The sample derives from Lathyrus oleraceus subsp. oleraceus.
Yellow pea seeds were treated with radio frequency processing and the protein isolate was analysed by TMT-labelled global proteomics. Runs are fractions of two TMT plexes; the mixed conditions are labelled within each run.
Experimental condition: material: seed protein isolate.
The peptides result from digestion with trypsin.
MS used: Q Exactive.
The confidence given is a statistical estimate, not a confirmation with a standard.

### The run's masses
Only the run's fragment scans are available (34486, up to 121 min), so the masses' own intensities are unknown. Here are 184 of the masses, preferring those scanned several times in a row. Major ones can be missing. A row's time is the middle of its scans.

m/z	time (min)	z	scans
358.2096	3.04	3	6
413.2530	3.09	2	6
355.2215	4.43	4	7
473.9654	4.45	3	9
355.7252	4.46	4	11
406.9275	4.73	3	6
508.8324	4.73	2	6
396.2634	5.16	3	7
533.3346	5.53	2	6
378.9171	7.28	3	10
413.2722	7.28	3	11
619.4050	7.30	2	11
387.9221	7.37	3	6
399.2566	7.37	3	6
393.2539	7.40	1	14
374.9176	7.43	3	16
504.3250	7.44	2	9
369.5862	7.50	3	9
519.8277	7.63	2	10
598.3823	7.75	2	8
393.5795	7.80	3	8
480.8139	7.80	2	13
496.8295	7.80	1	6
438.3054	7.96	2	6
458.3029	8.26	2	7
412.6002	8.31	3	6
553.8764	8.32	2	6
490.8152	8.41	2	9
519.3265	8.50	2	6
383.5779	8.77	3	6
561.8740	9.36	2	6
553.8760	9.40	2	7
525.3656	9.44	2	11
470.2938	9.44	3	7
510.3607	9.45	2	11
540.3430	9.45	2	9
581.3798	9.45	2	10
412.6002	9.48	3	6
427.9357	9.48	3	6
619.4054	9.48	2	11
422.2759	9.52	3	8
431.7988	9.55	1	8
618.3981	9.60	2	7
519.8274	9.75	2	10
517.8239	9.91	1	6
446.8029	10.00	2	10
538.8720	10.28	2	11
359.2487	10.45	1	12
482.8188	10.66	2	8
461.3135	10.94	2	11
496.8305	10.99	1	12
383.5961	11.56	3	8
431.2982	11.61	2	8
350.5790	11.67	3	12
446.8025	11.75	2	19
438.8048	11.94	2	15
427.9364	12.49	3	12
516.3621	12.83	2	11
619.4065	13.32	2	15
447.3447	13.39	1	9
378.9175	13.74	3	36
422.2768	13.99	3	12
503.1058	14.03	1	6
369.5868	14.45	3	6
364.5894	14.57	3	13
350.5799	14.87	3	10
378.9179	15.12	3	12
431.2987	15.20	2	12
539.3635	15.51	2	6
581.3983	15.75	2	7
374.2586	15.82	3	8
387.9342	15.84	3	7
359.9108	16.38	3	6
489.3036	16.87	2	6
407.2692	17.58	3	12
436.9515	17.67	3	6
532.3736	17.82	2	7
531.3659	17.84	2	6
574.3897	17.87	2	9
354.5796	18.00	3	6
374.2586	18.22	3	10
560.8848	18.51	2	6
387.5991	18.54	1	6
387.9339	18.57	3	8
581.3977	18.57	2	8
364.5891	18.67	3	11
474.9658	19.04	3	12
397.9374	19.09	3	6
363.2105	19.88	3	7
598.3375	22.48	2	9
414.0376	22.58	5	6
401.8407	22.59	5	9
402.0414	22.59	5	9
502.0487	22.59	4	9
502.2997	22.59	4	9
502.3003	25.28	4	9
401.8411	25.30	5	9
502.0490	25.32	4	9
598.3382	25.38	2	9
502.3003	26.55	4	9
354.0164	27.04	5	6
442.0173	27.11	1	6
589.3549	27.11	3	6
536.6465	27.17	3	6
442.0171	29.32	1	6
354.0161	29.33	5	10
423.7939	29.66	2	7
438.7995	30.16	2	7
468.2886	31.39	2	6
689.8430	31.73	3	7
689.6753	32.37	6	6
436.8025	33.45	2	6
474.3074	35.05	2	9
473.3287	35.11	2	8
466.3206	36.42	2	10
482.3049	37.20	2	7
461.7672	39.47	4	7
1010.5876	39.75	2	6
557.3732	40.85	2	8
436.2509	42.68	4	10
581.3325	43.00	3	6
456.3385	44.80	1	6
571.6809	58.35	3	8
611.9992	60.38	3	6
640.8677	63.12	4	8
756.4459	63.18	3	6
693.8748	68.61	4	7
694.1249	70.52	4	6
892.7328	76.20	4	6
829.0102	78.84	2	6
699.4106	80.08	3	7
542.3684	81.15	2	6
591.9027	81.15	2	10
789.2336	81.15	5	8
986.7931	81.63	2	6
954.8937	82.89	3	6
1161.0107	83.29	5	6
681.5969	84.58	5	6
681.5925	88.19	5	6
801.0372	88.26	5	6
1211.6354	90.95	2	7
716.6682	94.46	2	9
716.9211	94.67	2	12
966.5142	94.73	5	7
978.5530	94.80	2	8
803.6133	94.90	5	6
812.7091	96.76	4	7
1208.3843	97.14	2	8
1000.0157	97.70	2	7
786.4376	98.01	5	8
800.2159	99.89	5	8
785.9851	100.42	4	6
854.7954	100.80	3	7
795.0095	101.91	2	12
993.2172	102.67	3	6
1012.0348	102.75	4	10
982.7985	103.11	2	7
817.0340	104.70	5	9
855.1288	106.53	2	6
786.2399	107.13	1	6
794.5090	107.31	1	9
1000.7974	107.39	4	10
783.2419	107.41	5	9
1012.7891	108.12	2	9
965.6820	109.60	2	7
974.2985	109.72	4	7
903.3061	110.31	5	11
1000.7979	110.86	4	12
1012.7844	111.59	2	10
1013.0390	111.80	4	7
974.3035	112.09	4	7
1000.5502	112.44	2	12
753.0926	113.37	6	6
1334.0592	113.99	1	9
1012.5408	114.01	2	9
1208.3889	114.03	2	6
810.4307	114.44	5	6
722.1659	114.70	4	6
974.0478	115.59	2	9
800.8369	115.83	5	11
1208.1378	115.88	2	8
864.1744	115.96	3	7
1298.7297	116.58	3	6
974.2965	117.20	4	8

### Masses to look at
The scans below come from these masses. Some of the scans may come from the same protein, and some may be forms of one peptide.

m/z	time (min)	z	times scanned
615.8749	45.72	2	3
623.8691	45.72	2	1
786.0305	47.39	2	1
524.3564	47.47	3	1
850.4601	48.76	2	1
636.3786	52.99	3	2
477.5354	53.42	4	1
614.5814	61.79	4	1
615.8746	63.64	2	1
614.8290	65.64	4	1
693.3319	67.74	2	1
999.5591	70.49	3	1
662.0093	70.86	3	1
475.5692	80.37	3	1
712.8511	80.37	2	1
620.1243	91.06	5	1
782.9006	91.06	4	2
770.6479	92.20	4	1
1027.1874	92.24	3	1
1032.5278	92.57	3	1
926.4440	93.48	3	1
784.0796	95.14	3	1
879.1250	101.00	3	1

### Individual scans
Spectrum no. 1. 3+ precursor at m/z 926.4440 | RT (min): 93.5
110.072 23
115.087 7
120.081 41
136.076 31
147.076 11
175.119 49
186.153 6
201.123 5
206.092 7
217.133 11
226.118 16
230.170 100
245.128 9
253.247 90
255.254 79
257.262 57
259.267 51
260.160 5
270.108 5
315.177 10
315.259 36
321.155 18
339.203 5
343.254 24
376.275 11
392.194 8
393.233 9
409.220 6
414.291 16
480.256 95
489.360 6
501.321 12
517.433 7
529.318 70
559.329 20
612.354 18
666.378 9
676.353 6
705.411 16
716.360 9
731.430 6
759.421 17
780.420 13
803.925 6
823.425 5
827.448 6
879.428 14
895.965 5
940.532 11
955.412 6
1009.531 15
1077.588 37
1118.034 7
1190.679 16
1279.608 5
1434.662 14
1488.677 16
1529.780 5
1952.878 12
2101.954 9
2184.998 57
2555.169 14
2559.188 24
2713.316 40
Assignment: (tmt)-IADM(ox)FPFFEGTVFENGIDAAYR + a sodium ion in place of a proton (+21.982 Da) (site open) [0.40]
Peak identities:
110.072 23 ?
115.087 7 ?
120.081 41 immonium F
136.076 31 immonium Y
147.076 11 ?
175.119 49 y1
186.153 6 ?
201.123 5 ?
206.092 7 ?
217.133 11 ?
226.118 16 ?
230.170 100 cleaved tag
245.128 9 ?
253.247 90 ?
255.254 79 ?
257.262 57 ?
259.267 51 ?
260.160 5 ?
270.108 5 ?
315.177 10 ?
315.259 36 a1
321.155 18 y2-NH3
339.203 5 ?
343.254 24 b1
376.275 11 ?
392.194 8 y3-NH3
393.233 9 ?
409.220 6 y3
414.291 16 b2
480.256 95 y4
489.360 6 ?
501.321 12 a3
517.433 7 ?
529.318 70 b3
559.329 20 ?
612.354 18 b4-CH4SO
666.378 9 ?
676.353 6 b4
705.411 16 ?
716.360 9 ?
731.430 6 ?
759.421 17 b5-CH4SO
780.420 13 ?
803.925 6 ?
823.425 5 b5
827.448 6 ?
879.428 14 y8
895.965 5 ?
940.532 11 ?
955.412 6 ?
1009.531 15 ?
1077.588 37 ?
1118.034 7 ?
1190.679 16 ?
1279.608 5 ?
1434.662 14 y13
1488.677 16 ?
1529.780 5 ?
1952.878 12 ?
2101.954 9 y18
2184.998 57 y19-CH4SO
2555.169 14 ?
2559.188 24 ?
2713.316 40 ?

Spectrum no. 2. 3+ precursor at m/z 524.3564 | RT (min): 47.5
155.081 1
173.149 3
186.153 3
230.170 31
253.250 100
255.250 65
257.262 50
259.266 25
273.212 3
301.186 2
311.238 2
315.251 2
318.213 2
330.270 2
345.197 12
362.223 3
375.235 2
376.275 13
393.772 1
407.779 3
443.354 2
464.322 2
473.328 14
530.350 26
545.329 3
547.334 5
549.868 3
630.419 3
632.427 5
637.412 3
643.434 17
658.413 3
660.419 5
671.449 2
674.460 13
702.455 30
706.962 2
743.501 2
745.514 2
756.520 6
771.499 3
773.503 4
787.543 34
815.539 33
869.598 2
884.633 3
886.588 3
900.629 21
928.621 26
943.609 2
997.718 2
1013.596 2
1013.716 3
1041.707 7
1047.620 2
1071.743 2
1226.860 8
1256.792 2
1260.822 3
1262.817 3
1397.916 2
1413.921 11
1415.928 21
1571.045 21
Assignment: (tmt)-DK(tmt)IILGPK(tmt) [0.99]
Peak identities:
155.081 1 ?
173.149 3 ?
186.153 3 ?
230.170 31 cleaved tag
253.250 100 ?
255.250 65 ?
257.262 50 ?
259.266 25 ?
273.212 3 ?
301.186 2 ?
311.238 2 ?
315.251 2 ?
318.213 2 ?
330.270 2 ?
345.197 12 b1
362.223 3 ?
375.235 2 ?
376.275 13 y1
393.772 1 ?
407.779 3 ?
443.354 2 ?
464.322 2 ?
473.328 14 y2
530.350 26 y3
545.329 3 ?
547.334 5 ?
549.868 3 b6^2
630.419 3 ?
632.427 5 ?
637.412 3 ?
643.434 17 y4
658.413 3 ?
660.419 5 ?
671.449 2 ?
674.460 13 a2
702.455 30 b2
706.962 2 ?
743.501 2 ?
745.514 2 ?
756.520 6 y5
771.499 3 ?
773.503 4 ?
787.543 34 a3
815.539 33 b3
869.598 2 y6
884.633 3 ?
886.588 3 ?
900.629 21 a4
928.621 26 b4
943.609 2 ?
997.718 2 ?
1013.596 2 ?
1013.716 3 a5
1041.707 7 b5
1047.620 2 ?
1071.743 2 ?
1226.860 8 y7
1256.792 2 ?
1260.822 3 ?
1262.817 3 ?
1397.916 2 ?
1413.921 11 ?
1415.928 21 ?
1571.045 21 precursor

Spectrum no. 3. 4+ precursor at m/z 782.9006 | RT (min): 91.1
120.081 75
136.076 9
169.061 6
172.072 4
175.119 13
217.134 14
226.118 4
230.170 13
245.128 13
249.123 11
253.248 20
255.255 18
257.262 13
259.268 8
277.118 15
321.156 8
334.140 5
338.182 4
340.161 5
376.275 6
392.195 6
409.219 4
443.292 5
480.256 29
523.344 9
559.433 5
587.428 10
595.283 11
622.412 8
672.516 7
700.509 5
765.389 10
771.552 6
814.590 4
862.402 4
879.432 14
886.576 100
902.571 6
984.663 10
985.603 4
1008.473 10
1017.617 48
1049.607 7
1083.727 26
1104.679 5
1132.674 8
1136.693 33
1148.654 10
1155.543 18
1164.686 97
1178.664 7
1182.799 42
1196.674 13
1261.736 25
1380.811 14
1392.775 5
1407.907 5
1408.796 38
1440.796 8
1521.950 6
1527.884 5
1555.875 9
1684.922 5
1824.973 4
Assignment: unidentified

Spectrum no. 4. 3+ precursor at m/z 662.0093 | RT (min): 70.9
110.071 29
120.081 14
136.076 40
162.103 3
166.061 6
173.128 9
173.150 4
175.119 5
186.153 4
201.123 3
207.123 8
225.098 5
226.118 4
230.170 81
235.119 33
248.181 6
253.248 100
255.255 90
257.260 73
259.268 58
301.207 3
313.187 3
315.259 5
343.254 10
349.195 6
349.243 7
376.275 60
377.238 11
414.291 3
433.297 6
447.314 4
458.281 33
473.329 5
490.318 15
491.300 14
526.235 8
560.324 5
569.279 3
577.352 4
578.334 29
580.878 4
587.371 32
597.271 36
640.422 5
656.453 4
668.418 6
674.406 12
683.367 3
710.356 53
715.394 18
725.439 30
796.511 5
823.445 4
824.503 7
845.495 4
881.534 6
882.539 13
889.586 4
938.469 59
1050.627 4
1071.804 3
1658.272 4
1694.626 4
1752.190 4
Assignment: [+229.1629]-FC[+45.9877]ALIDYAPHSN[+0.9840]K[+229.1629] [0.90]
Peak identities:
110.071 29 immonium H
120.081 14 immonium F
136.076 40 immonium Y
162.103 3 ?
166.061 6 ?
173.128 9 ?
173.150 4 ?
175.119 5 ?
186.153 4 ?
201.123 3 ?
207.123 8 ?
225.098 5 ?
226.118 4 ?
230.170 81 cleaved tag
235.119 33 ?
248.181 6 ?
253.248 100 ?
255.255 90 ?
257.260 73 ?
259.268 58 ?
301.207 3 ?
313.187 3 ?
315.259 5 ?
343.254 10 ?
349.195 6 y4-H2O^2
349.243 7 a1
376.275 60 y1
377.238 11 b1
414.291 3 ?
433.297 6 ?
447.314 4 ?
458.281 33 ?
473.329 5 ?
490.318 15 ?
491.300 14 y2
526.235 8 b2
560.324 5 y3-H2O
569.279 3 a3
577.352 4 ?
578.334 29 y3
580.878 4 ?
587.371 32 ?
597.271 36 b3
640.422 5 ?
656.453 4 ?
668.418 6 ?
674.406 12 ?
683.367 3 ?
710.356 53 b4
715.394 18 y4
725.439 30 ?
796.511 5 ?
823.445 4 b5
824.503 7 ?
845.495 4 ?
881.534 6 ?
882.539 13 ?
889.586 4 ?
938.469 59 b6
1050.627 4 ?
1071.804 3 ?
1658.272 4 ?
1694.626 4 ?
1752.190 4 ?

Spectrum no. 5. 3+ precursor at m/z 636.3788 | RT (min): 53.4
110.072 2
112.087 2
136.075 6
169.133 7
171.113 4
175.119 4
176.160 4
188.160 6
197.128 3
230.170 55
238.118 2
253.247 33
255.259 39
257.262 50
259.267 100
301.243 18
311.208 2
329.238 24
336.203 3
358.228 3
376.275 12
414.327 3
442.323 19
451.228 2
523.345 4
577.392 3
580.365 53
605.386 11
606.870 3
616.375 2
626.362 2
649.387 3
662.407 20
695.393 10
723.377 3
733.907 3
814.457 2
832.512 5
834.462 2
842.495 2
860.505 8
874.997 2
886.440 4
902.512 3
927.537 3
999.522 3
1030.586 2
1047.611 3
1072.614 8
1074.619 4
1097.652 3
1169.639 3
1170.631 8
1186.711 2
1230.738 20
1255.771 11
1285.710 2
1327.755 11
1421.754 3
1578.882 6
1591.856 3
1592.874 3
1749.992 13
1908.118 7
Assignment: (tmt)-VLYGPTPVRDGFK(tmt) [0.99]
Peak identities:
110.072 2 ?
112.087 2 immonium R-NH3
136.075 6 immonium Y
169.133 7 ?
171.113 4 ?
175.119 4 ?
176.160 4 ?
188.160 6 ?
197.128 3 ?
230.170 55 cleaved tag
238.118 2 ?
253.247 33 ?
255.259 39 ?
257.262 50 ?
259.267 100 ?
301.243 18 a1
311.208 2 ?
329.238 24 b1
336.203 3 ?
358.228 3 ?
376.275 12 y1
414.327 3 a2
442.323 19 b2
451.228 2 ?
523.345 4 y2
577.392 3 a3
580.365 53 y3
605.386 11 b3
606.870 3 b9^2
616.375 2 ?
626.362 2 ?
649.387 3 ?
662.407 20 b4
695.393 10 y4
723.377 3 ?
733.907 3 ?
814.457 2 ?
832.512 5 a6
834.462 2 y5-NH3
842.495 2 b6-H2O
860.505 8 b6
874.997 2 ?
886.440 4 ?
902.512 3 ?
927.537 3 ?
999.522 3 ?
1030.586 2 y7-NH3
1047.611 3 y7
1072.614 8 ?
1074.619 4 ?
1097.652 3 ?
1169.639 3 ?
1170.631 8 ?
1186.711 2 ?
1230.738 20 ?
1255.771 11 ?
1285.710 2 y10-NH3
1327.755 11 b10
1421.754 3 ?
1578.882 6 y12
1591.856 3 ?
1592.874 3 ?
1749.992 13 ?
1908.118 7 ?

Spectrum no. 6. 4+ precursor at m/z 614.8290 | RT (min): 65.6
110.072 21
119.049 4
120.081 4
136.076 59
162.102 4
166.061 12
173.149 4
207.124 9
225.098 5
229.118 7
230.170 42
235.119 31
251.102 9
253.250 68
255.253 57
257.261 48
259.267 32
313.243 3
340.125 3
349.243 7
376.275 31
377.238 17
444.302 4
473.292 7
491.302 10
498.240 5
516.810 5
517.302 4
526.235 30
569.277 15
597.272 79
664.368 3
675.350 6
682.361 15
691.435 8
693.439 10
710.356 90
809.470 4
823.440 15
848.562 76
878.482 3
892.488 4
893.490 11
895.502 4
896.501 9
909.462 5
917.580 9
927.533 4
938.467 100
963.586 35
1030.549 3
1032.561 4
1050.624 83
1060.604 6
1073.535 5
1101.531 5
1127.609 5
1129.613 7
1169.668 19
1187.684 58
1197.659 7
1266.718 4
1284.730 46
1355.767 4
Compared with scan 4, this peptide measures about 472.28 Da heavier. The peaks in common include that scan's b1, b2, b3, b4, b5, b6 and y1. Moved by the same mass: scan 4's y2 to 963.59 (y4 here), y3 to 1050.62 (y5 here), y4 to 1187.68 (y6 here).
Assignment: [+229.1629]-FC[+45.9877]ALIDYAPHSN[+0.9840]K[+229.1629]DK[+229.1629] [0.90]
Peak identities:
110.072 21 immonium H
119.049 4 ?
120.081 4 immonium F
136.076 59 immonium Y
162.102 4 ?
166.061 12 ?
173.149 4 ?
207.124 9 internal-PH-CO
225.098 5 internal-HS
229.118 7 internal-ID
230.170 42 cleaved tag
235.119 31 internal-PH
251.102 9 ?
253.250 68 ?
255.253 57 ?
257.261 48 ?
259.267 32 ?
313.243 3 ?
340.125 3 internal-HSN[+0.9840]
349.243 7 a1
376.275 31 y1
377.238 17 b1
444.302 4 ?
473.292 7 y2-H2O
491.302 10 y2
498.240 5 a2
516.810 5 y5-H2O^2
517.302 4 y5-NH3^2
526.235 30 b2
569.277 15 a3
597.272 79 b3
664.368 3 ?
675.350 6 internal-SN[+0.9840]K[+229.1629]D
682.361 15 a4
691.435 8 ?
693.439 10 ?
710.356 90 b4
809.470 4 ?
823.440 15 b5
848.562 76 y3
878.482 3 ?
892.488 4 ?
893.490 11 ?
895.502 4 ?
896.501 9 ?
909.462 5 internal-PHSN[+0.9840]K[+229.1629]D
917.580 9 ?
927.533 4 ?
938.467 100 b6
963.586 35 y4
1030.549 3 ?
1032.561 4 ?
1050.624 83 y5
1060.604 6 ?
1073.535 5 a7
1101.531 5 b7
1127.609 5 ?
1129.613 7 ?
1169.668 19 y6-H2O
1187.684 58 y6
1197.659 7 ?
1266.718 4 y7-H2O
1284.730 46 y7
1355.767 4 y8

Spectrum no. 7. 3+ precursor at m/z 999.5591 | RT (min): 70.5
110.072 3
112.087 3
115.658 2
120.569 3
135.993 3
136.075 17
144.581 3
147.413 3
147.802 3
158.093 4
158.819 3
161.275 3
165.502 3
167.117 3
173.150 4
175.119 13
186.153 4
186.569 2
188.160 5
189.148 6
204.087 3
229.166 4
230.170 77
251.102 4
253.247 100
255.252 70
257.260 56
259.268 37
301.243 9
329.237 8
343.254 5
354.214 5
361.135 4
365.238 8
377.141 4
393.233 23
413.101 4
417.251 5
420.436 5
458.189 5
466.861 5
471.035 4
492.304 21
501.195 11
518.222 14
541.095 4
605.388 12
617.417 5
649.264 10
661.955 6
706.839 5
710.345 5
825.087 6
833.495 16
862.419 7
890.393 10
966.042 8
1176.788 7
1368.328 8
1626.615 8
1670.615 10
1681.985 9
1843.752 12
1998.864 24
Assignment: (tmt)-YVLLDYAPGTSNDK(tmt)VLYGPTPVR [0.60]
Peak identities:
110.072 3 ?
112.087 3 immonium R-NH3
115.658 2 ?
120.569 3 ?
135.993 3 ?
136.075 17 immonium Y
144.581 3 ?
147.413 3 ?
147.802 3 ?
158.093 4 y1-NH3
158.819 3 ?
161.275 3 ?
165.502 3 ?
167.117 3 ?
173.150 4 ?
175.119 13 y1
186.153 4 ?
186.569 2 ?
188.160 5 ?
189.148 6 ?
204.087 3 ?
229.166 4 ?
230.170 77 cleaved tag
251.102 4 ?
253.247 100 ?
255.252 70 ?
257.260 56 ?
259.268 37 ?
301.243 9 ?
329.237 8 ?
343.254 5 ?
354.214 5 y3-NH3
361.135 4 ?
365.238 8 a1
377.141 4 ?
393.233 23 b1
413.101 4 ?
417.251 5 ?
420.436 5 ?
458.189 5 ?
466.861 5 ?
471.035 4 ?
492.304 21 b2
501.195 11 ?
518.222 14 ?
541.095 4 ?
605.388 12 b3
617.417 5 ?
649.264 10 ?
661.955 6 ?
706.839 5 ?
710.345 5 ?
825.087 6 ?
833.495 16 b5
862.419 7 ?
890.393 10 ?
966.042 8 ?
1176.788 7 ?
1368.328 8 ?
1626.615 8 ?
1670.615 10 ?
1681.985 9 ?
1843.752 12 ?
1998.864 24 ?

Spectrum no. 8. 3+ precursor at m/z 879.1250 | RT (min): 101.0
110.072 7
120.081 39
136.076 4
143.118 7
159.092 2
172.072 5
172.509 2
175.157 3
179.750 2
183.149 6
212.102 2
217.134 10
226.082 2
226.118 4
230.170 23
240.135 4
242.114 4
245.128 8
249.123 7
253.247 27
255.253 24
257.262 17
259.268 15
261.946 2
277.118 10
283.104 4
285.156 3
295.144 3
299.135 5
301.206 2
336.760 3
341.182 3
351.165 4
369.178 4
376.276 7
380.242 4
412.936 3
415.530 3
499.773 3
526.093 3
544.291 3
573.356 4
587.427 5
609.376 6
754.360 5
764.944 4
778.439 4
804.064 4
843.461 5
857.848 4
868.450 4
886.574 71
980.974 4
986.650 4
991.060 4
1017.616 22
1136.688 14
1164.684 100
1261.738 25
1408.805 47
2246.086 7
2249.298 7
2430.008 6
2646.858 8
Assignment: (tmt)-K(tmt)IADMFPFFEGTVFENGID [0.85]
Peak identities:
110.072 7 ?
120.081 39 immonium F
136.076 4 ?
143.118 7 ?
159.092 2 ?
172.072 5 internal-NG
172.509 2 ?
175.157 3 ?
179.750 2 ?
183.149 6 ?
212.102 2 ?
217.134 10 internal-FP-CO
226.082 2 ?
226.118 4 ?
230.170 23 cleaved tag
240.135 4 ?
242.114 4 ?
245.128 8 internal-FP
249.123 7 internal-FE-CO
253.247 27 ?
255.253 24 ?
257.262 17 ?
259.268 15 ?
261.946 2 ?
277.118 10 internal-FE
283.104 4 ?
285.156 3 internal-NGI
295.144 3 internal-FF
299.135 5 ?
301.206 2 ?
336.760 3 ?
341.182 3 ?
351.165 4 ?
369.178 4 ?
376.276 7 ?
380.242 4 ?
412.936 3 ?
415.530 3 ?
499.773 3 ?
526.093 3 ?
544.291 3 ?
573.356 4 ?
587.427 5 b1
609.376 6 ?
754.360 5 ?
764.944 4 ?
778.439 4 b9^2
804.064 4 ?
843.461 5 ?
857.848 4 ?
868.450 4 ?
886.574 71 b4
980.974 4 ?
986.650 4 ?
991.060 4 ?
1017.616 22 b5
1136.688 14 a6
1164.684 100 b6
1261.738 25 b7
1408.805 47 b8
2246.086 7 ?
2249.298 7 ?
2430.008 6 ?
2646.858 8 ?

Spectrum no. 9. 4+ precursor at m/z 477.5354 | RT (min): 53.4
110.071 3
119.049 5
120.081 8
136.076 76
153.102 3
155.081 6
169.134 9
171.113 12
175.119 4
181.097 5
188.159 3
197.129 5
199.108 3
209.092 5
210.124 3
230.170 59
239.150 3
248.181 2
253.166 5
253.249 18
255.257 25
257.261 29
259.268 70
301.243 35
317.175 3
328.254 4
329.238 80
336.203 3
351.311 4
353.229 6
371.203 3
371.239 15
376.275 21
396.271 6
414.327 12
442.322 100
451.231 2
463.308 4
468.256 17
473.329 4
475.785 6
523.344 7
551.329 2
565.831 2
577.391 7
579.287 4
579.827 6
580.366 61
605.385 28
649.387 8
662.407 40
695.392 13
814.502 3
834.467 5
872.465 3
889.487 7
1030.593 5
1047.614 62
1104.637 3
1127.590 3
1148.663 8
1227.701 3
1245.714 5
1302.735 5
Same neutral mass as scan 5, at another charge and at about the same time. Shared peaks include that scan's b2, b3, b4, y1, y2, y3, y4 and y7.
Assignment: (tmt)-VLYGPTPVRDGFK(tmt) [0.99]
Peak identities:
110.071 3 ?
119.049 5 ?
120.081 8 immonium F
136.076 76 immonium Y
153.102 3 ?
155.081 6 internal-GP
169.134 9 internal-PV-CO
171.113 12 internal-PT-CO
175.119 4 ?
181.097 5 internal-PT-H2O
188.159 3 ?
197.129 5 internal-PV
199.108 3 internal-PT
209.092 5 ?
210.124 3 ?
230.170 59 cleaved tag
239.150 3 ?
248.181 2 ?
253.166 5 ?
253.249 18 ?
255.257 25 ?
257.261 29 ?
259.268 70 ?
301.243 35 a1
317.175 3 ?
328.254 4 ?
329.238 80 b1
336.203 3 ?
351.311 4 ?
353.229 6 internal-PVR
371.203 3 internal-VRD
371.239 15 ?
376.275 21 y1
396.271 6 ?
414.327 12 a2
442.322 100 b2
451.231 2 ?
463.308 4 ?
468.256 17 internal-PVRD
473.329 4 ?
475.785 6 y6^2
523.344 7 y2
551.329 2 internal-PTPVR
565.831 2 y8-H2O^2
577.391 7 a3
579.287 4 ?
579.827 6 ?
580.366 61 y3
605.385 28 b3
649.387 8 ?
662.407 40 b4
695.392 13 y4
814.502 3 ?
834.467 5 y5-NH3
872.465 3 ?
889.487 7 ?
1030.593 5 y7-NH3
1047.614 62 y7
1104.637 3 ?
1127.590 3 ?
1148.663 8 y8
1227.701 3 y9-H2O
1245.714 5 y9
1302.735 5 y10

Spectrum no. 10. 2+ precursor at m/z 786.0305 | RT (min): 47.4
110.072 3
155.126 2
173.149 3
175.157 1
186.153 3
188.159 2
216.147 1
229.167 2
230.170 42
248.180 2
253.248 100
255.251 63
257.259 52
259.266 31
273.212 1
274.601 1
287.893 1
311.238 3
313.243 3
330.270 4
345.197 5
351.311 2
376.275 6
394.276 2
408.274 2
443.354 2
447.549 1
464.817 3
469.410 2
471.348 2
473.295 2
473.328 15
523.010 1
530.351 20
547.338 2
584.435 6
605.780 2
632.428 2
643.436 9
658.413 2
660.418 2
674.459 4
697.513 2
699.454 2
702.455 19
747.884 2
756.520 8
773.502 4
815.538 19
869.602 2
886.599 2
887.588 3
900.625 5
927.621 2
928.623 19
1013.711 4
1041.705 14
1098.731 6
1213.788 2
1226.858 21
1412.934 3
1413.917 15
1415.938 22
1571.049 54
Same neutral mass as scan 2, in a different charge state and at about the same time. The peaks in common include that scan's b5, y1, y2, y3, y4, y5, y6 and y7.
Assignment: (tmt)-DK(tmt)IILGPK(tmt) [0.99]
Peak identities:
110.072 3 ?
155.126 2 ?
173.149 3 ?
175.157 1 ?
186.153 3 ?
188.159 2 ?
216.147 1 ?
229.167 2 ?
230.170 42 cleaved tag
248.180 2 ?
253.248 100 ?
255.251 63 ?
257.259 52 ?
259.266 31 ?
273.212 1 ?
274.601 1 ?
287.893 1 ?
311.238 3 ?
313.243 3 ?
330.270 4 ?
345.197 5 b1
351.311 2 ?
376.275 6 y1
394.276 2 ?
408.274 2 ?
443.354 2 ?
447.549 1 ?
464.817 3 b4^2
469.410 2 ?
471.348 2 ?
473.295 2 ?
473.328 15 y2
523.010 1 ?
530.351 20 y3
547.338 2 ?
584.435 6 internal-K(tmt)II
605.780 2 ?
632.428 2 ?
643.436 9 y4
658.413 2 ?
660.418 2 ?
674.459 4 a2
697.513 2 internal-K(tmt)IIL
699.454 2 ?
702.455 19 b2
747.884 2 ?
756.520 8 y5
773.502 4 ?
815.538 19 b3
869.602 2 y6
886.599 2 ?
887.588 3 ?
900.625 5 a4
927.621 2 ?
928.623 19 b4
1013.711 4 a5
1041.705 14 b5
1098.731 6 b6
1213.788 2 ?
1226.858 21 y7
1412.934 3 ?
1413.917 15 ?
1415.938 22 ?
1571.049 54 precursor

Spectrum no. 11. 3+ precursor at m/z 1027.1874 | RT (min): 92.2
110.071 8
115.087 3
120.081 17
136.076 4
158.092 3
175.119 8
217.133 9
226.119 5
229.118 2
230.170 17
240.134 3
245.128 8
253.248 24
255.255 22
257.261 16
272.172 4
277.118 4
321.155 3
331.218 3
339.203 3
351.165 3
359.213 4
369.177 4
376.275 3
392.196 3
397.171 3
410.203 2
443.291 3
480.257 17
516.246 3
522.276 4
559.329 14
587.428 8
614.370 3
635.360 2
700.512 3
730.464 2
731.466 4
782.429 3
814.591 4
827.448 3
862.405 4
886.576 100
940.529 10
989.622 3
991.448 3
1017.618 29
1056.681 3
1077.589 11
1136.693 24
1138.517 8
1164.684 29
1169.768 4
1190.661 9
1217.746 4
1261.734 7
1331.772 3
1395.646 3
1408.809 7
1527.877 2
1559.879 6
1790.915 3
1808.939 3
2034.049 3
Against scan 8, this peptide measures about 444.19 Da heavier. Recurring here: scan 8's b1, b4, b5, b6, b7 and b8.
Assignment: (tmt)-K(tmt)IADMFPFFEGTVFEN(-nh3)GIDAAYR [0.70]
Peak identities:
110.071 8 ?
115.087 3 ?
120.081 17 immonium F
136.076 4 immonium Y
158.092 3 y1-NH3
175.119 8 y1
217.133 9 internal-FP-CO
226.119 5 ?
229.118 2 internal-ID
230.170 17 cleaved tag
240.134 3 ?
245.128 8 internal-FP
253.248 24 ?
255.255 22 ?
257.261 16 ?
272.172 4 ?
277.118 4 internal-FE
321.155 3 y2-NH3
331.218 3 ?
339.203 3 ?
351.165 3 ?
359.213 4 ?
369.177 4 ?
376.275 3 ?
392.196 3 y3-NH3
397.171 3 internal-EN(-nh3)GI
410.203 2 ?
443.291 3 ?
480.257 17 y4
516.246 3 ?
522.276 4 ?
559.329 14 ?
587.428 8 b1
614.370 3 ?
635.360 2 ?
700.512 3 b2
730.464 2 ?
731.466 4 ?
782.429 3 ?
814.591 4 ?
827.448 3 ?
862.405 4 y8
886.576 100 b4
940.529 10 ?
989.622 3 a5
991.448 3 y9
1017.618 29 b5
1056.681 3 ?
1077.589 11 ?
1136.693 24 a6
1138.517 8 y10
1164.684 29 b6
1169.768 4 ?
1190.661 9 ?
1217.746 4 ?
1261.734 7 b7
1331.772 3 ?
1395.646 3 y13
1408.809 7 b8
1527.877 2 ?
1559.879 6 ?
1790.915 3 ?
1808.939 3 ?
2034.049 3 ?

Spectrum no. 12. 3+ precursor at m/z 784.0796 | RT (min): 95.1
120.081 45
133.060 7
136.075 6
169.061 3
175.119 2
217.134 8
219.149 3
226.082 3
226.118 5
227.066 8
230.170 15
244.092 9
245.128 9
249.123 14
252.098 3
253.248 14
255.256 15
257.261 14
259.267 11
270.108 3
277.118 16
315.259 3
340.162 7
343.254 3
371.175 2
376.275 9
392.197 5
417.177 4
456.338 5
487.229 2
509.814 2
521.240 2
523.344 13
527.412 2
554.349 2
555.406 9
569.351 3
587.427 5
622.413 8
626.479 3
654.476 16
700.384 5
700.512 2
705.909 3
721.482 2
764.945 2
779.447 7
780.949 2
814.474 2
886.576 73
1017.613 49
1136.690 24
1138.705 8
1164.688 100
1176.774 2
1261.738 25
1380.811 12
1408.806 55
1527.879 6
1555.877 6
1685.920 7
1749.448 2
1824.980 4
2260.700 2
Against scan 8, the neutral mass is about 285.14 Da lighter. Recurring here: that scan's b1, b4, b5, b6, b7 and b8.
Assignment: (tmt)-K(tmt)IADMFPFFEGTVFEN [0.99]
Peak identities:
120.081 45 immonium F
133.060 7 y1
136.075 6 ?
169.061 3 ?
175.119 2 ?
217.134 8 internal-FP-CO
219.149 3 ?
226.082 3 ?
226.118 5 ?
227.066 8 ?
230.170 15 cleaved tag
244.092 9 y2-H2O
245.128 9 internal-FP
249.123 14 internal-FE-CO
252.098 3 ?
253.248 14 ?
255.256 15 ?
257.261 14 ?
259.267 11 ?
270.108 3 ?
277.118 16 internal-FE
315.259 3 ?
340.162 7 ?
343.254 3 ?
371.175 2 ?
376.275 9 ?
392.197 5 internal-FPF
417.177 4 ?
456.338 5 ?
487.229 2 ?
509.814 2 ?
521.240 2 internal-PFFE
523.344 13 ?
527.412 2 ?
554.349 2 ?
555.406 9 ?
569.351 3 ?
587.427 5 b1
622.413 8 ?
626.479 3 ?
654.476 16 ?
700.384 5 ?
700.512 2 b2
705.909 3 ?
721.482 2 ?
764.945 2 ?
779.447 7 ?
780.949 2 ?
814.474 2 ?
886.576 73 b4
1017.613 49 b5
1136.690 24 a6
1138.705 8 ?
1164.688 100 b6
1176.774 2 ?
1261.738 25 b7
1380.811 12 a8
1408.806 55 b8
1527.879 6 a9
1555.877 6 b9
1685.920 7 ?
1749.448 2 ?
1824.980 4 b12-H2O
2260.700 2 ?

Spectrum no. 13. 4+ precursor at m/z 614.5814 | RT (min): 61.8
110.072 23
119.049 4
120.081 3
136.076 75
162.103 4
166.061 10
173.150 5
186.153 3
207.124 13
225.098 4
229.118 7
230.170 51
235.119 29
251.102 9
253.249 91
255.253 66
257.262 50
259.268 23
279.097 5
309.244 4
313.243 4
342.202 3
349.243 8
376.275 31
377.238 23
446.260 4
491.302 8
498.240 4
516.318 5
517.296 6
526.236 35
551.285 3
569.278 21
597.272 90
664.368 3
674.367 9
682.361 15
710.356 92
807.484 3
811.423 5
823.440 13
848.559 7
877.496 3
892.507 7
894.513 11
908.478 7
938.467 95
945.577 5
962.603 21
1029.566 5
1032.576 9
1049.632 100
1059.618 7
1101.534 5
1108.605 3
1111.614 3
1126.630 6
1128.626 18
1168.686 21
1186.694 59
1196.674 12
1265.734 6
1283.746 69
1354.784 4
Relative to scan 6, this peptide measures about 0.99 Da lighter. The peaks in common include that scan's b3, b4, b5, b6, b7, y1, y2 and y3. Moved by the same mass: scan 6's y4 to 962.60, y5 to 1049.63, y6 to 1186.69, y7 to 1283.75, y8 to 1354.78.
Assignment: [+229.1629]-FC[+45.9877]ALIDYAPHSNK[+229.1629]DK[+229.1629] [0.90]
Peak identities:
110.072 23 immonium H
119.049 4 ?
120.081 3 immonium F
136.076 75 immonium Y
162.103 4 ?
166.061 10 ?
173.150 5 ?
186.153 3 ?
207.124 13 internal-PH-CO
225.098 4 internal-HS
229.118 7 internal-ID
230.170 51 cleaved tag
235.119 29 internal-PH
251.102 9 internal-DY-CO
253.249 91 ?
255.253 66 ?
257.262 50 ?
259.268 23 ?
279.097 5 internal-DY
309.244 4 ?
313.243 4 ?
342.202 3 internal-LID
349.243 8 a1
376.275 31 y1
377.238 23 b1
446.260 4 ?
491.302 8 y2
498.240 4 a2
516.318 5 y5-H2O^2
517.296 6 ?
526.236 35 b2
551.285 3 ?
569.278 21 a3
597.272 90 b3
664.368 3 ?
674.367 9 internal-SNK[+229.1629]D
682.361 15 a4
710.356 92 b4
807.484 3 ?
811.423 5 ?
823.440 13 b5
848.559 7 y3
877.496 3 ?
892.507 7 ?
894.513 11 ?
908.478 7 internal-PHSNK[+229.1629]D
938.467 95 b6
945.577 5 y4-NH3
962.603 21 y4
1029.566 5 ?
1032.576 9 ?
1049.632 100 y5
1059.618 7 ?
1101.534 5 b7
1108.605 3 ?
1111.614 3 ?
1126.630 6 ?
1128.626 18 ?
1168.686 21 y6-H2O
1186.694 59 y6
1196.674 12 ?
1265.734 6 y7-H2O
1283.746 69 y7
1354.784 4 y8

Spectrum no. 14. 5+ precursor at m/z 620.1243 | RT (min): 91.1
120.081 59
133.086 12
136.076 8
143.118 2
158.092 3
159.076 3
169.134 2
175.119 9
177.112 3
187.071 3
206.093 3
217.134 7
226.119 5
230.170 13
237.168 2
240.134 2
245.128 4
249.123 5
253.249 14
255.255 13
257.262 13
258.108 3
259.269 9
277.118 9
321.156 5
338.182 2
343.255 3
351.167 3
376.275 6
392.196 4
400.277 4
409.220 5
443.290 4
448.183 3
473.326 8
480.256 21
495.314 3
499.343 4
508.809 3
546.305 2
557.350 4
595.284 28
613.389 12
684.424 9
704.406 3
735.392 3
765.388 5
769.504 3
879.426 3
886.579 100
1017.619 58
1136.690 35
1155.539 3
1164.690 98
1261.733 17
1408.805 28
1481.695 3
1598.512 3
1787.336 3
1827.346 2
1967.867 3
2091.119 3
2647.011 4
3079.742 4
Compared with scan 8, this peptide measures about 461.23 Da heavier. Recurring here: scan 8's b4, b5, b6, b7 and b8.
Assignment: (tmt)-K(tmt)IADMFPFFEGTVFENGIDAAYR [0.98]
Peak identities:
120.081 59 immonium F
133.086 12 ?
136.076 8 immonium Y
143.118 2 ?
158.092 3 y1-NH3
159.076 3 internal-GT
169.134 2 ?
175.119 9 y1
177.112 3 ?
187.071 3 internal-AD
206.093 3 ?
217.134 7 internal-FP-CO
226.119 5 ?
230.170 13 cleaved tag
237.168 2 ?
240.134 2 ?
245.128 4 internal-FP
249.123 5 internal-FE-CO
253.249 14 ?
255.255 13 ?
257.262 13 ?
258.108 3 internal-DAA
259.269 9 ?
277.118 9 internal-FE
321.156 5 y2-NH3
338.182 2 y2
343.255 3 ?
351.167 3 ?
376.275 6 ?
392.196 4 y3-NH3
400.277 4 ?
409.220 5 y3
443.290 4 ?
448.183 3 internal-FENG
473.326 8 ?
480.256 21 y4
495.314 3 ?
499.343 4 ?
508.809 3 ?
546.305 2 ?
557.350 4 ?
595.284 28 y5
613.389 12 ?
684.424 9 ?
704.406 3 ?
735.392 3 ?
765.388 5 y7
769.504 3 ?
879.426 3 y8
886.579 100 b4
1017.619 58 b5
1136.690 35 a6
1155.539 3 y10
1164.690 98 b6
1261.733 17 b7
1408.805 28 b8
1481.695 3 ?
1598.512 3 ?
1787.336 3 ?
1827.346 2 ?
1967.867 3 ?
2091.119 3 ?
2647.011 4 ?
3079.742 4 ?

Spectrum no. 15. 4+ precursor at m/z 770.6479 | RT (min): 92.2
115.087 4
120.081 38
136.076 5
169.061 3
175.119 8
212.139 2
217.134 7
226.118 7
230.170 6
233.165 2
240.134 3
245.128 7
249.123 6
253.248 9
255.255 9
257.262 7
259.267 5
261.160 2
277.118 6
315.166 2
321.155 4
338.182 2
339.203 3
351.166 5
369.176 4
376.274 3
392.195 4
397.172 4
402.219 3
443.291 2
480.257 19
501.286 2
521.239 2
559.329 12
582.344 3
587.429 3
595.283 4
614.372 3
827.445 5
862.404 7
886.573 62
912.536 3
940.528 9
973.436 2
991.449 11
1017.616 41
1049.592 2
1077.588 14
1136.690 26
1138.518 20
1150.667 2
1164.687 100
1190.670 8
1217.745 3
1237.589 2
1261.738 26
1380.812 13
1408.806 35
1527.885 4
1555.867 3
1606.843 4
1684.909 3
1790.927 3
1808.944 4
Relative to scan 14, the neutral mass is about 17.02 Da lighter. The peaks in common include scan 14's b5, b6, b7, b8, y1, y2, y4 and y5. Moved by the same mass: that scan's y8 to 862.40, y10 to 1138.52.
Assignment: (tmt)-K(tmt)IADMFPFFEGTVFEN(-nh3)GIDAAYR [0.70]
Peak identities:
115.087 4 ?
120.081 38 immonium F
136.076 5 immonium Y
169.061 3 ?
175.119 8 y1
212.139 2 ?
217.134 7 internal-FP-CO
226.118 7 ?
230.170 6 cleaved tag
233.165 2 ?
240.134 3 ?
245.128 7 internal-FP
249.123 6 internal-FE-CO
253.248 9 ?
255.255 9 ?
257.262 7 ?
259.267 5 ?
261.160 2 ?
277.118 6 internal-FE
315.166 2 ?
321.155 4 y2-NH3
338.182 2 y2
339.203 3 ?
351.166 5 ?
369.176 4 ?
376.274 3 ?
392.195 4 y3-NH3
397.172 4 internal-EN(-nh3)GI
402.219 3 ?
443.291 2 ?
480.257 19 y4
501.286 2 ?
521.239 2 internal-PFFE
559.329 12 ?
582.344 3 ?
587.429 3 b1
595.283 4 y5
614.372 3 ?
827.445 5 ?
862.404 7 y8
886.573 62 b4
912.536 3 ?
940.528 9 ?
973.436 2 y9-H2O
991.449 11 y9
1017.616 41 b5
1049.592 2 ?
1077.588 14 ?
1136.690 26 a6
1138.518 20 y10
1150.667 2 ?
1164.687 100 b6
1190.670 8 ?
1217.745 3 ?
1237.589 2 y11
1261.738 26 b7
1380.812 13 a8
1408.806 35 b8
1527.885 4 a9
1555.867 3 b9
1606.843 4 ?
1684.909 3 b10
1790.927 3 ?
1808.944 4 ?

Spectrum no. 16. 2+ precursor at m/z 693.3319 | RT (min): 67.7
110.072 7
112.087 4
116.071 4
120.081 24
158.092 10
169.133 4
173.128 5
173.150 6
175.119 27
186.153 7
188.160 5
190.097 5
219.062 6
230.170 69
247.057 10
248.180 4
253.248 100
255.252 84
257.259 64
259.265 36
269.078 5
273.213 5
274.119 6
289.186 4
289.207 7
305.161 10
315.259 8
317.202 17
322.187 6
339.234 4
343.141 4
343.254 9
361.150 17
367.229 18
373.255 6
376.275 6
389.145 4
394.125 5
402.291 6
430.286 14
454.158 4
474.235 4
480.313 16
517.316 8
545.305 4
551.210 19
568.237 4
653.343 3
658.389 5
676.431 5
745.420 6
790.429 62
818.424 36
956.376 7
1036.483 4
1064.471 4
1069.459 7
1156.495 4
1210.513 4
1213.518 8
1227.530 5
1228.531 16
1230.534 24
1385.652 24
Assignment: [+229.1629]-SISN[-17.0265]GFPC[+45.9877]FR [0.40]
Peak identities:
110.072 7 ?
112.087 4 immonium R-NH3
116.071 4 ?
120.081 24 immonium F
158.092 10 y1-NH3
169.133 4 ?
173.128 5 ?
173.150 6 ?
175.119 27 y1
186.153 7 ?
188.160 5 ?
190.097 5 ?
219.062 6 ?
230.170 69 cleaved tag
247.057 10 ?
248.180 4 ?
253.248 100 ?
255.252 84 ?
257.259 64 ?
259.265 36 ?
269.078 5 ?
273.213 5 ?
274.119 6 ?
289.186 4 ?
289.207 7 a1
305.161 10 y2-NH3
315.259 8 ?
317.202 17 b1
322.187 6 y2
339.234 4 ?
343.141 4 ?
343.254 9 ?
361.150 17 ?
367.229 18 ?
373.255 6 ?
376.275 6 ?
389.145 4 internal-SN[-17.0265]GF
394.125 5 internal-FPC[+45.9877]
402.291 6 a2
430.286 14 b2
454.158 4 y3-NH3
474.235 4 ?
480.313 16 ?
517.316 8 b3
545.305 4 ?
551.210 19 y4-NH3
568.237 4 y4
653.343 3 b5-H2O
658.389 5 ?
676.431 5 ?
745.420 6 ?
790.429 62 a6
818.424 36 b6
956.376 7 y8
1036.483 4 a8
1064.471 4 b8
1069.459 7 y9
1156.495 4 ?
1210.513 4 ?
1213.518 8 ?
1227.530 5 ?
1228.531 16 ?
1230.534 24 ?
1385.652 24 precursor

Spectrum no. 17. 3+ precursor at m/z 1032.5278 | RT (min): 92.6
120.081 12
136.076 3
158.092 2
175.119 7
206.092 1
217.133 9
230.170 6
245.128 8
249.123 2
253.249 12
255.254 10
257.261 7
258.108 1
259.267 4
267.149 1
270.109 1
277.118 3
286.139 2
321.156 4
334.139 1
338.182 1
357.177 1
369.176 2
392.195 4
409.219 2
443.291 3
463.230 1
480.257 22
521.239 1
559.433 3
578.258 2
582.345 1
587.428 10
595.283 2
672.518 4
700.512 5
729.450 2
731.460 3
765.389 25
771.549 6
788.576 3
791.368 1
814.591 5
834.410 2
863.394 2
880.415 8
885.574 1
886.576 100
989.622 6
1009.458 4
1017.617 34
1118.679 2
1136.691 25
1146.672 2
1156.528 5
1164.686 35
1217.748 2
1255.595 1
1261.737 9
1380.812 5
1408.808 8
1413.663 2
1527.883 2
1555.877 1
Assignment: (tmt)-K(tmt)IADMFP(ox)FFEGTVFEN(-nh3)GIDAAYR [0.40]
Peak identities:
120.081 12 immonium F
136.076 3 immonium Y
158.092 2 y1-NH3
175.119 7 y1
206.092 1 ?
217.133 9 ?
230.170 6 cleaved tag
245.128 8 ?
249.123 2 internal-FE-CO
253.249 12 ?
255.254 10 ?
257.261 7 ?
258.108 1 internal-DAA
259.267 4 ?
267.149 1 ?
270.109 1 ?
277.118 3 internal-FE
286.139 2 internal-GID
321.156 4 y2-NH3
334.139 1 internal-FEG
338.182 1 y2
357.177 1 internal-GIDA
369.176 2 ?
392.195 4 y3-NH3
409.219 2 y3
443.291 3 ?
463.230 1 y4-NH3
480.257 22 y4
521.239 1 ?
559.433 3 a1
578.258 2 y5-NH3
582.345 1 ?
587.428 10 b1
595.283 2 y5
672.518 4 a2
700.512 5 b2
729.450 2 ?
731.460 3 ?
765.389 25 y7
771.549 6 b3
788.576 3 ?
791.368 1 ?
814.591 5 ?
834.410 2 ?
863.394 2 ?
880.415 8 ?
885.574 1 ?
886.576 100 b4
989.622 6 a5
1009.458 4 ?
1017.617 34 b5
1118.679 2 ?
1136.691 25 a6
1146.672 2 b6-H2O
1156.528 5 ?
1164.686 35 b6
1217.748 2 ?
1255.595 1 ?
1261.737 9 ?
1380.812 5 ?
1408.808 8 ?
1413.663 2 ?
1527.883 2 ?
1555.877 1 ?

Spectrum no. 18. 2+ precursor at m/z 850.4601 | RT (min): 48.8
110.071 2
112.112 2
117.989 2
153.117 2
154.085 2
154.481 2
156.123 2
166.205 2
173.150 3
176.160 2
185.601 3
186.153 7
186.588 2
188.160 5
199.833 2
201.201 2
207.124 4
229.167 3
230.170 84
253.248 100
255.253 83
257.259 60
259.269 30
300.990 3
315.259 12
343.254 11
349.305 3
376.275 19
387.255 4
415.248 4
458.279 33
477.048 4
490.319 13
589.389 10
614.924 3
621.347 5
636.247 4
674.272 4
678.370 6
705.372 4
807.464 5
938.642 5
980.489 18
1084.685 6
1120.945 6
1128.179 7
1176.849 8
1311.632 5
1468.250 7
Assignment: (tmt)-IDYGTNSMVNK(tmt) [0.99]
Peak identities:
110.071 2 ?
112.112 2 ?
117.989 2 ?
153.117 2 ?
154.085 2 ?
154.481 2 ?
156.123 2 ?
166.205 2 ?
173.150 3 ?
176.160 2 ?
185.601 3 ?
186.153 7 ?
186.588 2 ?
188.160 5 ?
199.833 2 ?
201.201 2 ?
207.124 4 ?
229.167 3 ?
230.170 84 cleaved tag
253.248 100 ?
255.253 83 ?
257.259 60 ?
259.269 30 ?
300.990 3 ?
315.259 12 a1
343.254 11 b1
349.305 3 ?
376.275 19 y1
387.255 4 ?
415.248 4 ?
458.279 33 b2
477.048 4 ?
490.319 13 y2
589.389 10 y3
614.924 3 ?
621.347 5 b3
636.247 4 ?
674.272 4 ?
678.370 6 b4
705.372 4 ?
807.464 5 y5
938.642 5 ?
980.489 18 b7
1084.685 6 ?
1120.945 6 ?
1128.179 7 ?
1176.849 8 ?
1311.632 5 ?
1468.250 7 ?

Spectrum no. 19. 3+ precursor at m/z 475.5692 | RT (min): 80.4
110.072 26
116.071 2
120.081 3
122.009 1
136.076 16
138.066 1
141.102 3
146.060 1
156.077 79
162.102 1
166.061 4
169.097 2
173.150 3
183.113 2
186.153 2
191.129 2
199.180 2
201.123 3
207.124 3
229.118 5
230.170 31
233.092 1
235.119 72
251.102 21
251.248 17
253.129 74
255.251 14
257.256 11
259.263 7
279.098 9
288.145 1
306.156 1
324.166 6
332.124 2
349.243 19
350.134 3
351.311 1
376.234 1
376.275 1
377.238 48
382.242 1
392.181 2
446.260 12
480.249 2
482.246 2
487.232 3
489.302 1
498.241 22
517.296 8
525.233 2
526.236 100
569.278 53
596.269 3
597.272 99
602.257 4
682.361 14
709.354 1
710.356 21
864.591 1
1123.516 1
Compared with scan 13, this peptide measures about 1030.61 Da lighter. Shared peaks include that scan's b1, b2, b3 and b4. Moved by the same mass: that scan's y7 to 253.13 (y2 here), y8 to 324.17 (y3 here).
Assignment: [+229.1629]-FC[+45.9877]ALIDYAPH [0.90]
Peak identities:
110.072 26 immonium H
116.071 2 ?
120.081 3 immonium F
122.009 1 ?
136.076 16 immonium Y
138.066 1 y1-H2O
141.102 3 internal-AP-CO
146.060 1 ?
156.077 79 y1
162.102 1 ?
166.061 4 ?
169.097 2 internal-AP
173.150 3 ?
183.113 2 ?
186.153 2 ?
191.129 2 ?
199.180 2 ?
201.123 3 internal-ID-CO
207.124 3 ?
229.118 5 internal-ID
230.170 31 cleaved tag
233.092 1 ?
235.119 72 y2-H2O
251.102 21 internal-DY-CO
251.248 17 ?
253.129 74 y2
255.251 14 ?
257.256 11 ?
259.263 7 ?
279.098 9 internal-DY
288.145 1 ?
306.156 1 y3-H2O
324.166 6 y3
332.124 2 ?
349.243 19 a1
350.134 3 internal-DYA
351.311 1 ?
376.234 1 ?
376.275 1 ?
377.238 48 b1
382.242 1 ?
392.181 2 internal-IDY
446.260 12 ?
480.249 2 ?
482.246 2 ?
487.232 3 y4
489.302 1 ?
498.241 22 a2
517.296 8 ?
525.233 2 ?
526.236 100 b2
569.278 53 a3
596.269 3 ?
597.272 99 b3
602.257 4 y5
682.361 14 a4
709.354 1 ?
710.356 21 b4
864.591 1 ?
1123.516 1 ?

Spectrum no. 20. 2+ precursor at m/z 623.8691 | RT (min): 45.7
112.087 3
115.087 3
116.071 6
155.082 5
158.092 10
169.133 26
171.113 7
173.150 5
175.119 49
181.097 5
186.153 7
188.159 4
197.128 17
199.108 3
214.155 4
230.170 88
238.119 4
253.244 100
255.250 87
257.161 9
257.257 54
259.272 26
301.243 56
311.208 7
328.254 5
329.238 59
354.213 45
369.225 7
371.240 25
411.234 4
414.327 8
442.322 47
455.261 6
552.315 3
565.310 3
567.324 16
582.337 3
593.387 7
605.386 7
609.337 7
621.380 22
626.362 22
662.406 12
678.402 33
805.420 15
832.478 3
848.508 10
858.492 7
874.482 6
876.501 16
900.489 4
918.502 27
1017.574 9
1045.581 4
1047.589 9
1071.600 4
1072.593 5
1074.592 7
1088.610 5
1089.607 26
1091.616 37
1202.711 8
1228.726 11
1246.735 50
Assignment: unknown

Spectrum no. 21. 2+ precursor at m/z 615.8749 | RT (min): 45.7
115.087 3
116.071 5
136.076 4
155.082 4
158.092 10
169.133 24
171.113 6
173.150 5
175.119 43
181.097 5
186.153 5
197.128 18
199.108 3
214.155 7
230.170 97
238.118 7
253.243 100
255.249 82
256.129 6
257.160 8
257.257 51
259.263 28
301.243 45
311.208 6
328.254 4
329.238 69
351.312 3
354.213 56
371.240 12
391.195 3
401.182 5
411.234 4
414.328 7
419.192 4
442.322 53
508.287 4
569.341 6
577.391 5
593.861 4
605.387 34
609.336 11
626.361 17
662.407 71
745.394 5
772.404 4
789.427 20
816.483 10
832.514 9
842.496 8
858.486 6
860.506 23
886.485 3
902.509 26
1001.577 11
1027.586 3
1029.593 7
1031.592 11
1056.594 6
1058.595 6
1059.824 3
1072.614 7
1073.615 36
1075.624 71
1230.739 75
Compared with scan 9, the neutral mass is about 676.38 Da lighter. Recurring here: that scan's b1, b2, b3 and b4. Shifted by that mass: scan 9's y7 to 371.24 (y3 here), y9 to 569.34 (y5 here), y10 to 626.36 (y6 here).
Assignment: (tmt)-VLYGPTPVR [0.99]
Peak identities:
115.087 3 ?
116.071 5 ?
136.076 4 immonium Y
155.082 4 internal-GP
158.092 10 y1-NH3
169.133 24 internal-PV-CO
171.113 6 internal-PT-CO
173.150 5 ?
175.119 43 y1
181.097 5 internal-PT-H2O
186.153 5 ?
197.128 18 internal-PV
199.108 3 internal-PT
214.155 7 ?
230.170 97 cleaved tag
238.118 7 internal-GPT-H2O
253.243 100 ?
255.249 82 ?
256.129 6 internal-GPT
257.160 8 y2-NH3
257.257 51 ?
259.263 28 ?
301.243 45 a1
311.208 6 ?
328.254 4 ?
329.238 69 b1
351.312 3 ?
354.213 56 y3-NH3
371.240 12 y3
391.195 3 ?
401.182 5 ?
411.234 4 ?
414.328 7 a2
419.192 4 internal-YGPT
442.322 53 b2
508.287 4 ?
569.341 6 y5
577.391 5 a3
593.861 4 ?
605.387 34 b3
609.336 11 y6-NH3
626.361 17 y6
662.407 71 b4
745.394 5 ?
772.404 4 y7-NH3
789.427 20 y7
816.483 10 ?
832.514 9 a6
842.496 8 b6-H2O
858.486 6 ?
860.506 23 b6
886.485 3 ?
902.509 26 y8
1001.577 11 ?
1027.586 3 ?
1029.593 7 ?
1031.592 11 ?
1056.594 6 ?
1058.595 6 ?
1059.824 3 ?
1072.614 7 ?
1073.615 36 ?
1075.624 71 ?
1230.739 75 precursor

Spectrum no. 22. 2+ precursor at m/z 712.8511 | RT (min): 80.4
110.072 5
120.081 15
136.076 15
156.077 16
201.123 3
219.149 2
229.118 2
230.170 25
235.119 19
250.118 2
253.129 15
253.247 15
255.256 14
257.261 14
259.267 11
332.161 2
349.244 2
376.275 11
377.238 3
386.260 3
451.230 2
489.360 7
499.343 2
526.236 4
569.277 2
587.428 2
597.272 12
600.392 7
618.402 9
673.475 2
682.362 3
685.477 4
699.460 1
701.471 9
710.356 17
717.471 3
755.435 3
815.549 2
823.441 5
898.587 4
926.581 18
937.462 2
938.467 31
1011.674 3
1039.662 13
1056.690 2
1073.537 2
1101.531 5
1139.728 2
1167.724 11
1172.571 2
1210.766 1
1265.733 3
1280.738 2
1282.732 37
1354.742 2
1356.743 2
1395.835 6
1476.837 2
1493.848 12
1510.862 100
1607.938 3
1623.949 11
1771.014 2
The same neutral mass as scan 19, at another charge and at about the same time. The peaks in common include scan 19's b1, b2, b3, b4, y1 and y2.
Assignment: [+229.1629]-FC[+45.9877]ALIDYAPH [0.90]
Peak identities:
110.072 5 immonium H
120.081 15 immonium F
136.076 15 immonium Y
156.077 16 y1
201.123 3 ?
219.149 2 ?
229.118 2 ?
230.170 25 cleaved tag
235.119 19 y2-H2O
250.118 2 ?
253.129 15 y2
253.247 15 ?
255.256 14 ?
257.261 14 ?
259.267 11 ?
332.161 2 internal-YAP
349.244 2 a1
376.275 11 ?
377.238 3 b1
386.260 3 ?
451.230 2 ?
489.360 7 ?
499.343 2 ?
526.236 4 b2
569.277 2 a3
587.428 2 ?
597.272 12 b3
600.392 7 ?
618.402 9 ?
673.475 2 ?
682.362 3 a4
685.477 4 ?
699.460 1 ?
701.471 9 ?
710.356 17 b4
717.471 3 ?
755.435 3 ?
815.549 2 ?
823.441 5 b5
898.587 4 ?
926.581 18 ?
937.462 2 ?
938.467 31 b6
1011.674 3 ?
1039.662 13 ?
1056.690 2 ?
1073.537 2 a7
1101.531 5 b7
1139.728 2 ?
1167.724 11 ?
1172.571 2 b8
1210.766 1 ?
1265.733 3 ?
1280.738 2 ?
1282.732 37 ?
1354.742 2 ?
1356.743 2 ?
1395.835 6 ?
1476.837 2 ?
1493.848 12 ?
1510.862 100 ?
1607.938 3 ?
1623.949 11 ?
1771.014 2 ?

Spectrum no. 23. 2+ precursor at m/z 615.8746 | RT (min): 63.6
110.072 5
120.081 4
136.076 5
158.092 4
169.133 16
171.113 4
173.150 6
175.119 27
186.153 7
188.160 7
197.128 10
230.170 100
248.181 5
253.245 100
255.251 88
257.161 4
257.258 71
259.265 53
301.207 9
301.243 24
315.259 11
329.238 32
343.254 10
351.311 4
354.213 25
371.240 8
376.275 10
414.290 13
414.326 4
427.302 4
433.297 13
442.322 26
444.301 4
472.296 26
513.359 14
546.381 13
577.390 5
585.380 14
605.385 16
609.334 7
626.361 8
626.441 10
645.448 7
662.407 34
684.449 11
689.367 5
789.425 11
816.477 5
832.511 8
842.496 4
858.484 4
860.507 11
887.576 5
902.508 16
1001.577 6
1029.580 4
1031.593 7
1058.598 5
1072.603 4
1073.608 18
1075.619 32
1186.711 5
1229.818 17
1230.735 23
The same precursor as scan 21, but 18 min later. Recurring here: that scan's b3, b4, b6, y1, y3, y6, y7 and y8.
Assignment: (tmt)-VLYGPTPVR [0.99]
Peak identities:
110.072 5 ?
120.081 4 ?
136.076 5 immonium Y
158.092 4 y1-NH3
169.133 16 ?
171.113 4 ?
173.150 6 ?
175.119 27 y1
186.153 7 ?
188.160 7 ?
197.128 10 ?
230.170 100 cleaved tag
248.181 5 ?
253.245 100 ?
255.251 88 ?
257.161 4 y2-NH3
257.258 71 ?
259.265 53 ?
301.207 9 ?
301.243 24 a1
315.259 11 ?
329.238 32 b1
343.254 10 ?
351.311 4 ?
354.213 25 y3-NH3
371.240 8 y3
376.275 10 ?
414.290 13 ?
414.326 4 a2
427.302 4 ?
433.297 13 ?
442.322 26 b2
444.301 4 ?
472.296 26 ?
513.359 14 ?
546.381 13 ?
577.390 5 a3
585.380 14 ?
605.385 16 b3
609.334 7 y6-NH3
626.361 8 y6
626.441 10 ?
645.448 7 ?
662.407 34 b4
684.449 11 ?
689.367 5 ?
789.425 11 y7
816.477 5 ?
832.511 8 a6
842.496 4 b6-H2O
858.484 4 ?
860.507 11 b6
887.576 5 ?
902.508 16 y8
1001.577 6 ?
1029.580 4 ?
1031.593 7 ?
1058.598 5 ?
1072.603 4 ?
1073.608 18 ?
1075.619 32 ?
1186.711 5 ?
1229.818 17 ?
1230.735 23 precursor

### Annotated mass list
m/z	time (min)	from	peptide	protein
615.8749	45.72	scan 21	(tmt)-VLYGPTPVR	Albumin-2 (P08688)
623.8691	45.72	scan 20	not assigned	-
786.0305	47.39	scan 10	(tmt)-DK(tmt)IILGPK(tmt)	Albumin-2 (P08688)
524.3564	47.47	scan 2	(tmt)-DK(tmt)IILGPK(tmt)	Albumin-2 (P08688)
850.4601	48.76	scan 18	(tmt)-IDYGTNSMVNK(tmt)	a variant or close relative of Albumin-2 (P08688)
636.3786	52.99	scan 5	(tmt)-VLYGPTPVRDGFK(tmt)	Albumin-2 (P08688)
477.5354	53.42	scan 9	(tmt)-VLYGPTPVRDGFK(tmt)	Albumin-2 (P08688)
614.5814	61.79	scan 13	[+229.1629]-FC[+45.9877]ALIDYAPHSNK[+229.1629]DK[+229.1629]	Albumin-2 (P08688)
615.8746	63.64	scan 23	(tmt)-VLYGPTPVR	Albumin-2 (P08688)
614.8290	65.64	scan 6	[+229.1629]-FC[+45.9877]ALIDYAPHSN[+0.9840]K[+229.1629]DK[+229.1629]	Albumin-2 (P08688)
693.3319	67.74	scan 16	[+229.1629]-SISN[-17.0265]GFPC[+45.9877]FR (only a guess)	a variant or close relative of Albumin-2 (P08688), if the peptide is right
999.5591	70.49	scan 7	(tmt)-YVLLDYAPGTSNDK(tmt)VLYGPTPVR (uncertain)	Albumin-2 (P08688), if the peptide is right
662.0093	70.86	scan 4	[+229.1629]-FC[+45.9877]ALIDYAPHSN[+0.9840]K[+229.1629]	Albumin-2 (P08688)
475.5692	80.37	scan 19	[+229.1629]-FC[+45.9877]ALIDYAPH	Albumin-2 (P08688)
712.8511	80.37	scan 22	[+229.1629]-FC[+45.9877]ALIDYAPH	Albumin-2 (P08688)
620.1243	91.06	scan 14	(tmt)-K(tmt)IADMFPFFEGTVFENGIDAAYR	Albumin-2 (P08688)
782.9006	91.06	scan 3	not assigned	-
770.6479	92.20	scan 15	(tmt)-K(tmt)IADMFPFFEGTVFEN(-nh3)GIDAAYR (uncertain)	Albumin-2 (P08688), if the peptide is right
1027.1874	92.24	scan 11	(tmt)-K(tmt)IADMFPFFEGTVFEN(-nh3)GIDAAYR (uncertain)	Albumin-2 (P08688), if the peptide is right
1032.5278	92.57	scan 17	(tmt)-K(tmt)IADMFP(ox)FFEGTVFEN(-nh3)GIDAAYR (only a guess)	Albumin-2 (P08688), if the peptide is right
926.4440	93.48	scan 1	(tmt)-IADM(ox)FPFFEGTVFENGIDAAYR + a sodium ion in place of a proton (+21.982 Da) (site open) (only a guess)	Albumin-2 (P08688), if the peptide is right
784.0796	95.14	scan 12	(tmt)-K(tmt)IADMFPFFEGTVFEN	Albumin-2 (P08688)
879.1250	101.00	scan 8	(tmt)-K(tmt)IADMFPFFEGTVFENGID	Albumin-2 (P08688)

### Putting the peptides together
- Scans 2, 4, 5, 6, 8, 9, 10, 12, 13, 14, 18, 19, 21, 22 and 23: 10 peptides of Albumin-2 (P08688) or of its close relatives. Scans 1, 7, 11, 15, 16 and 17 may belong here too.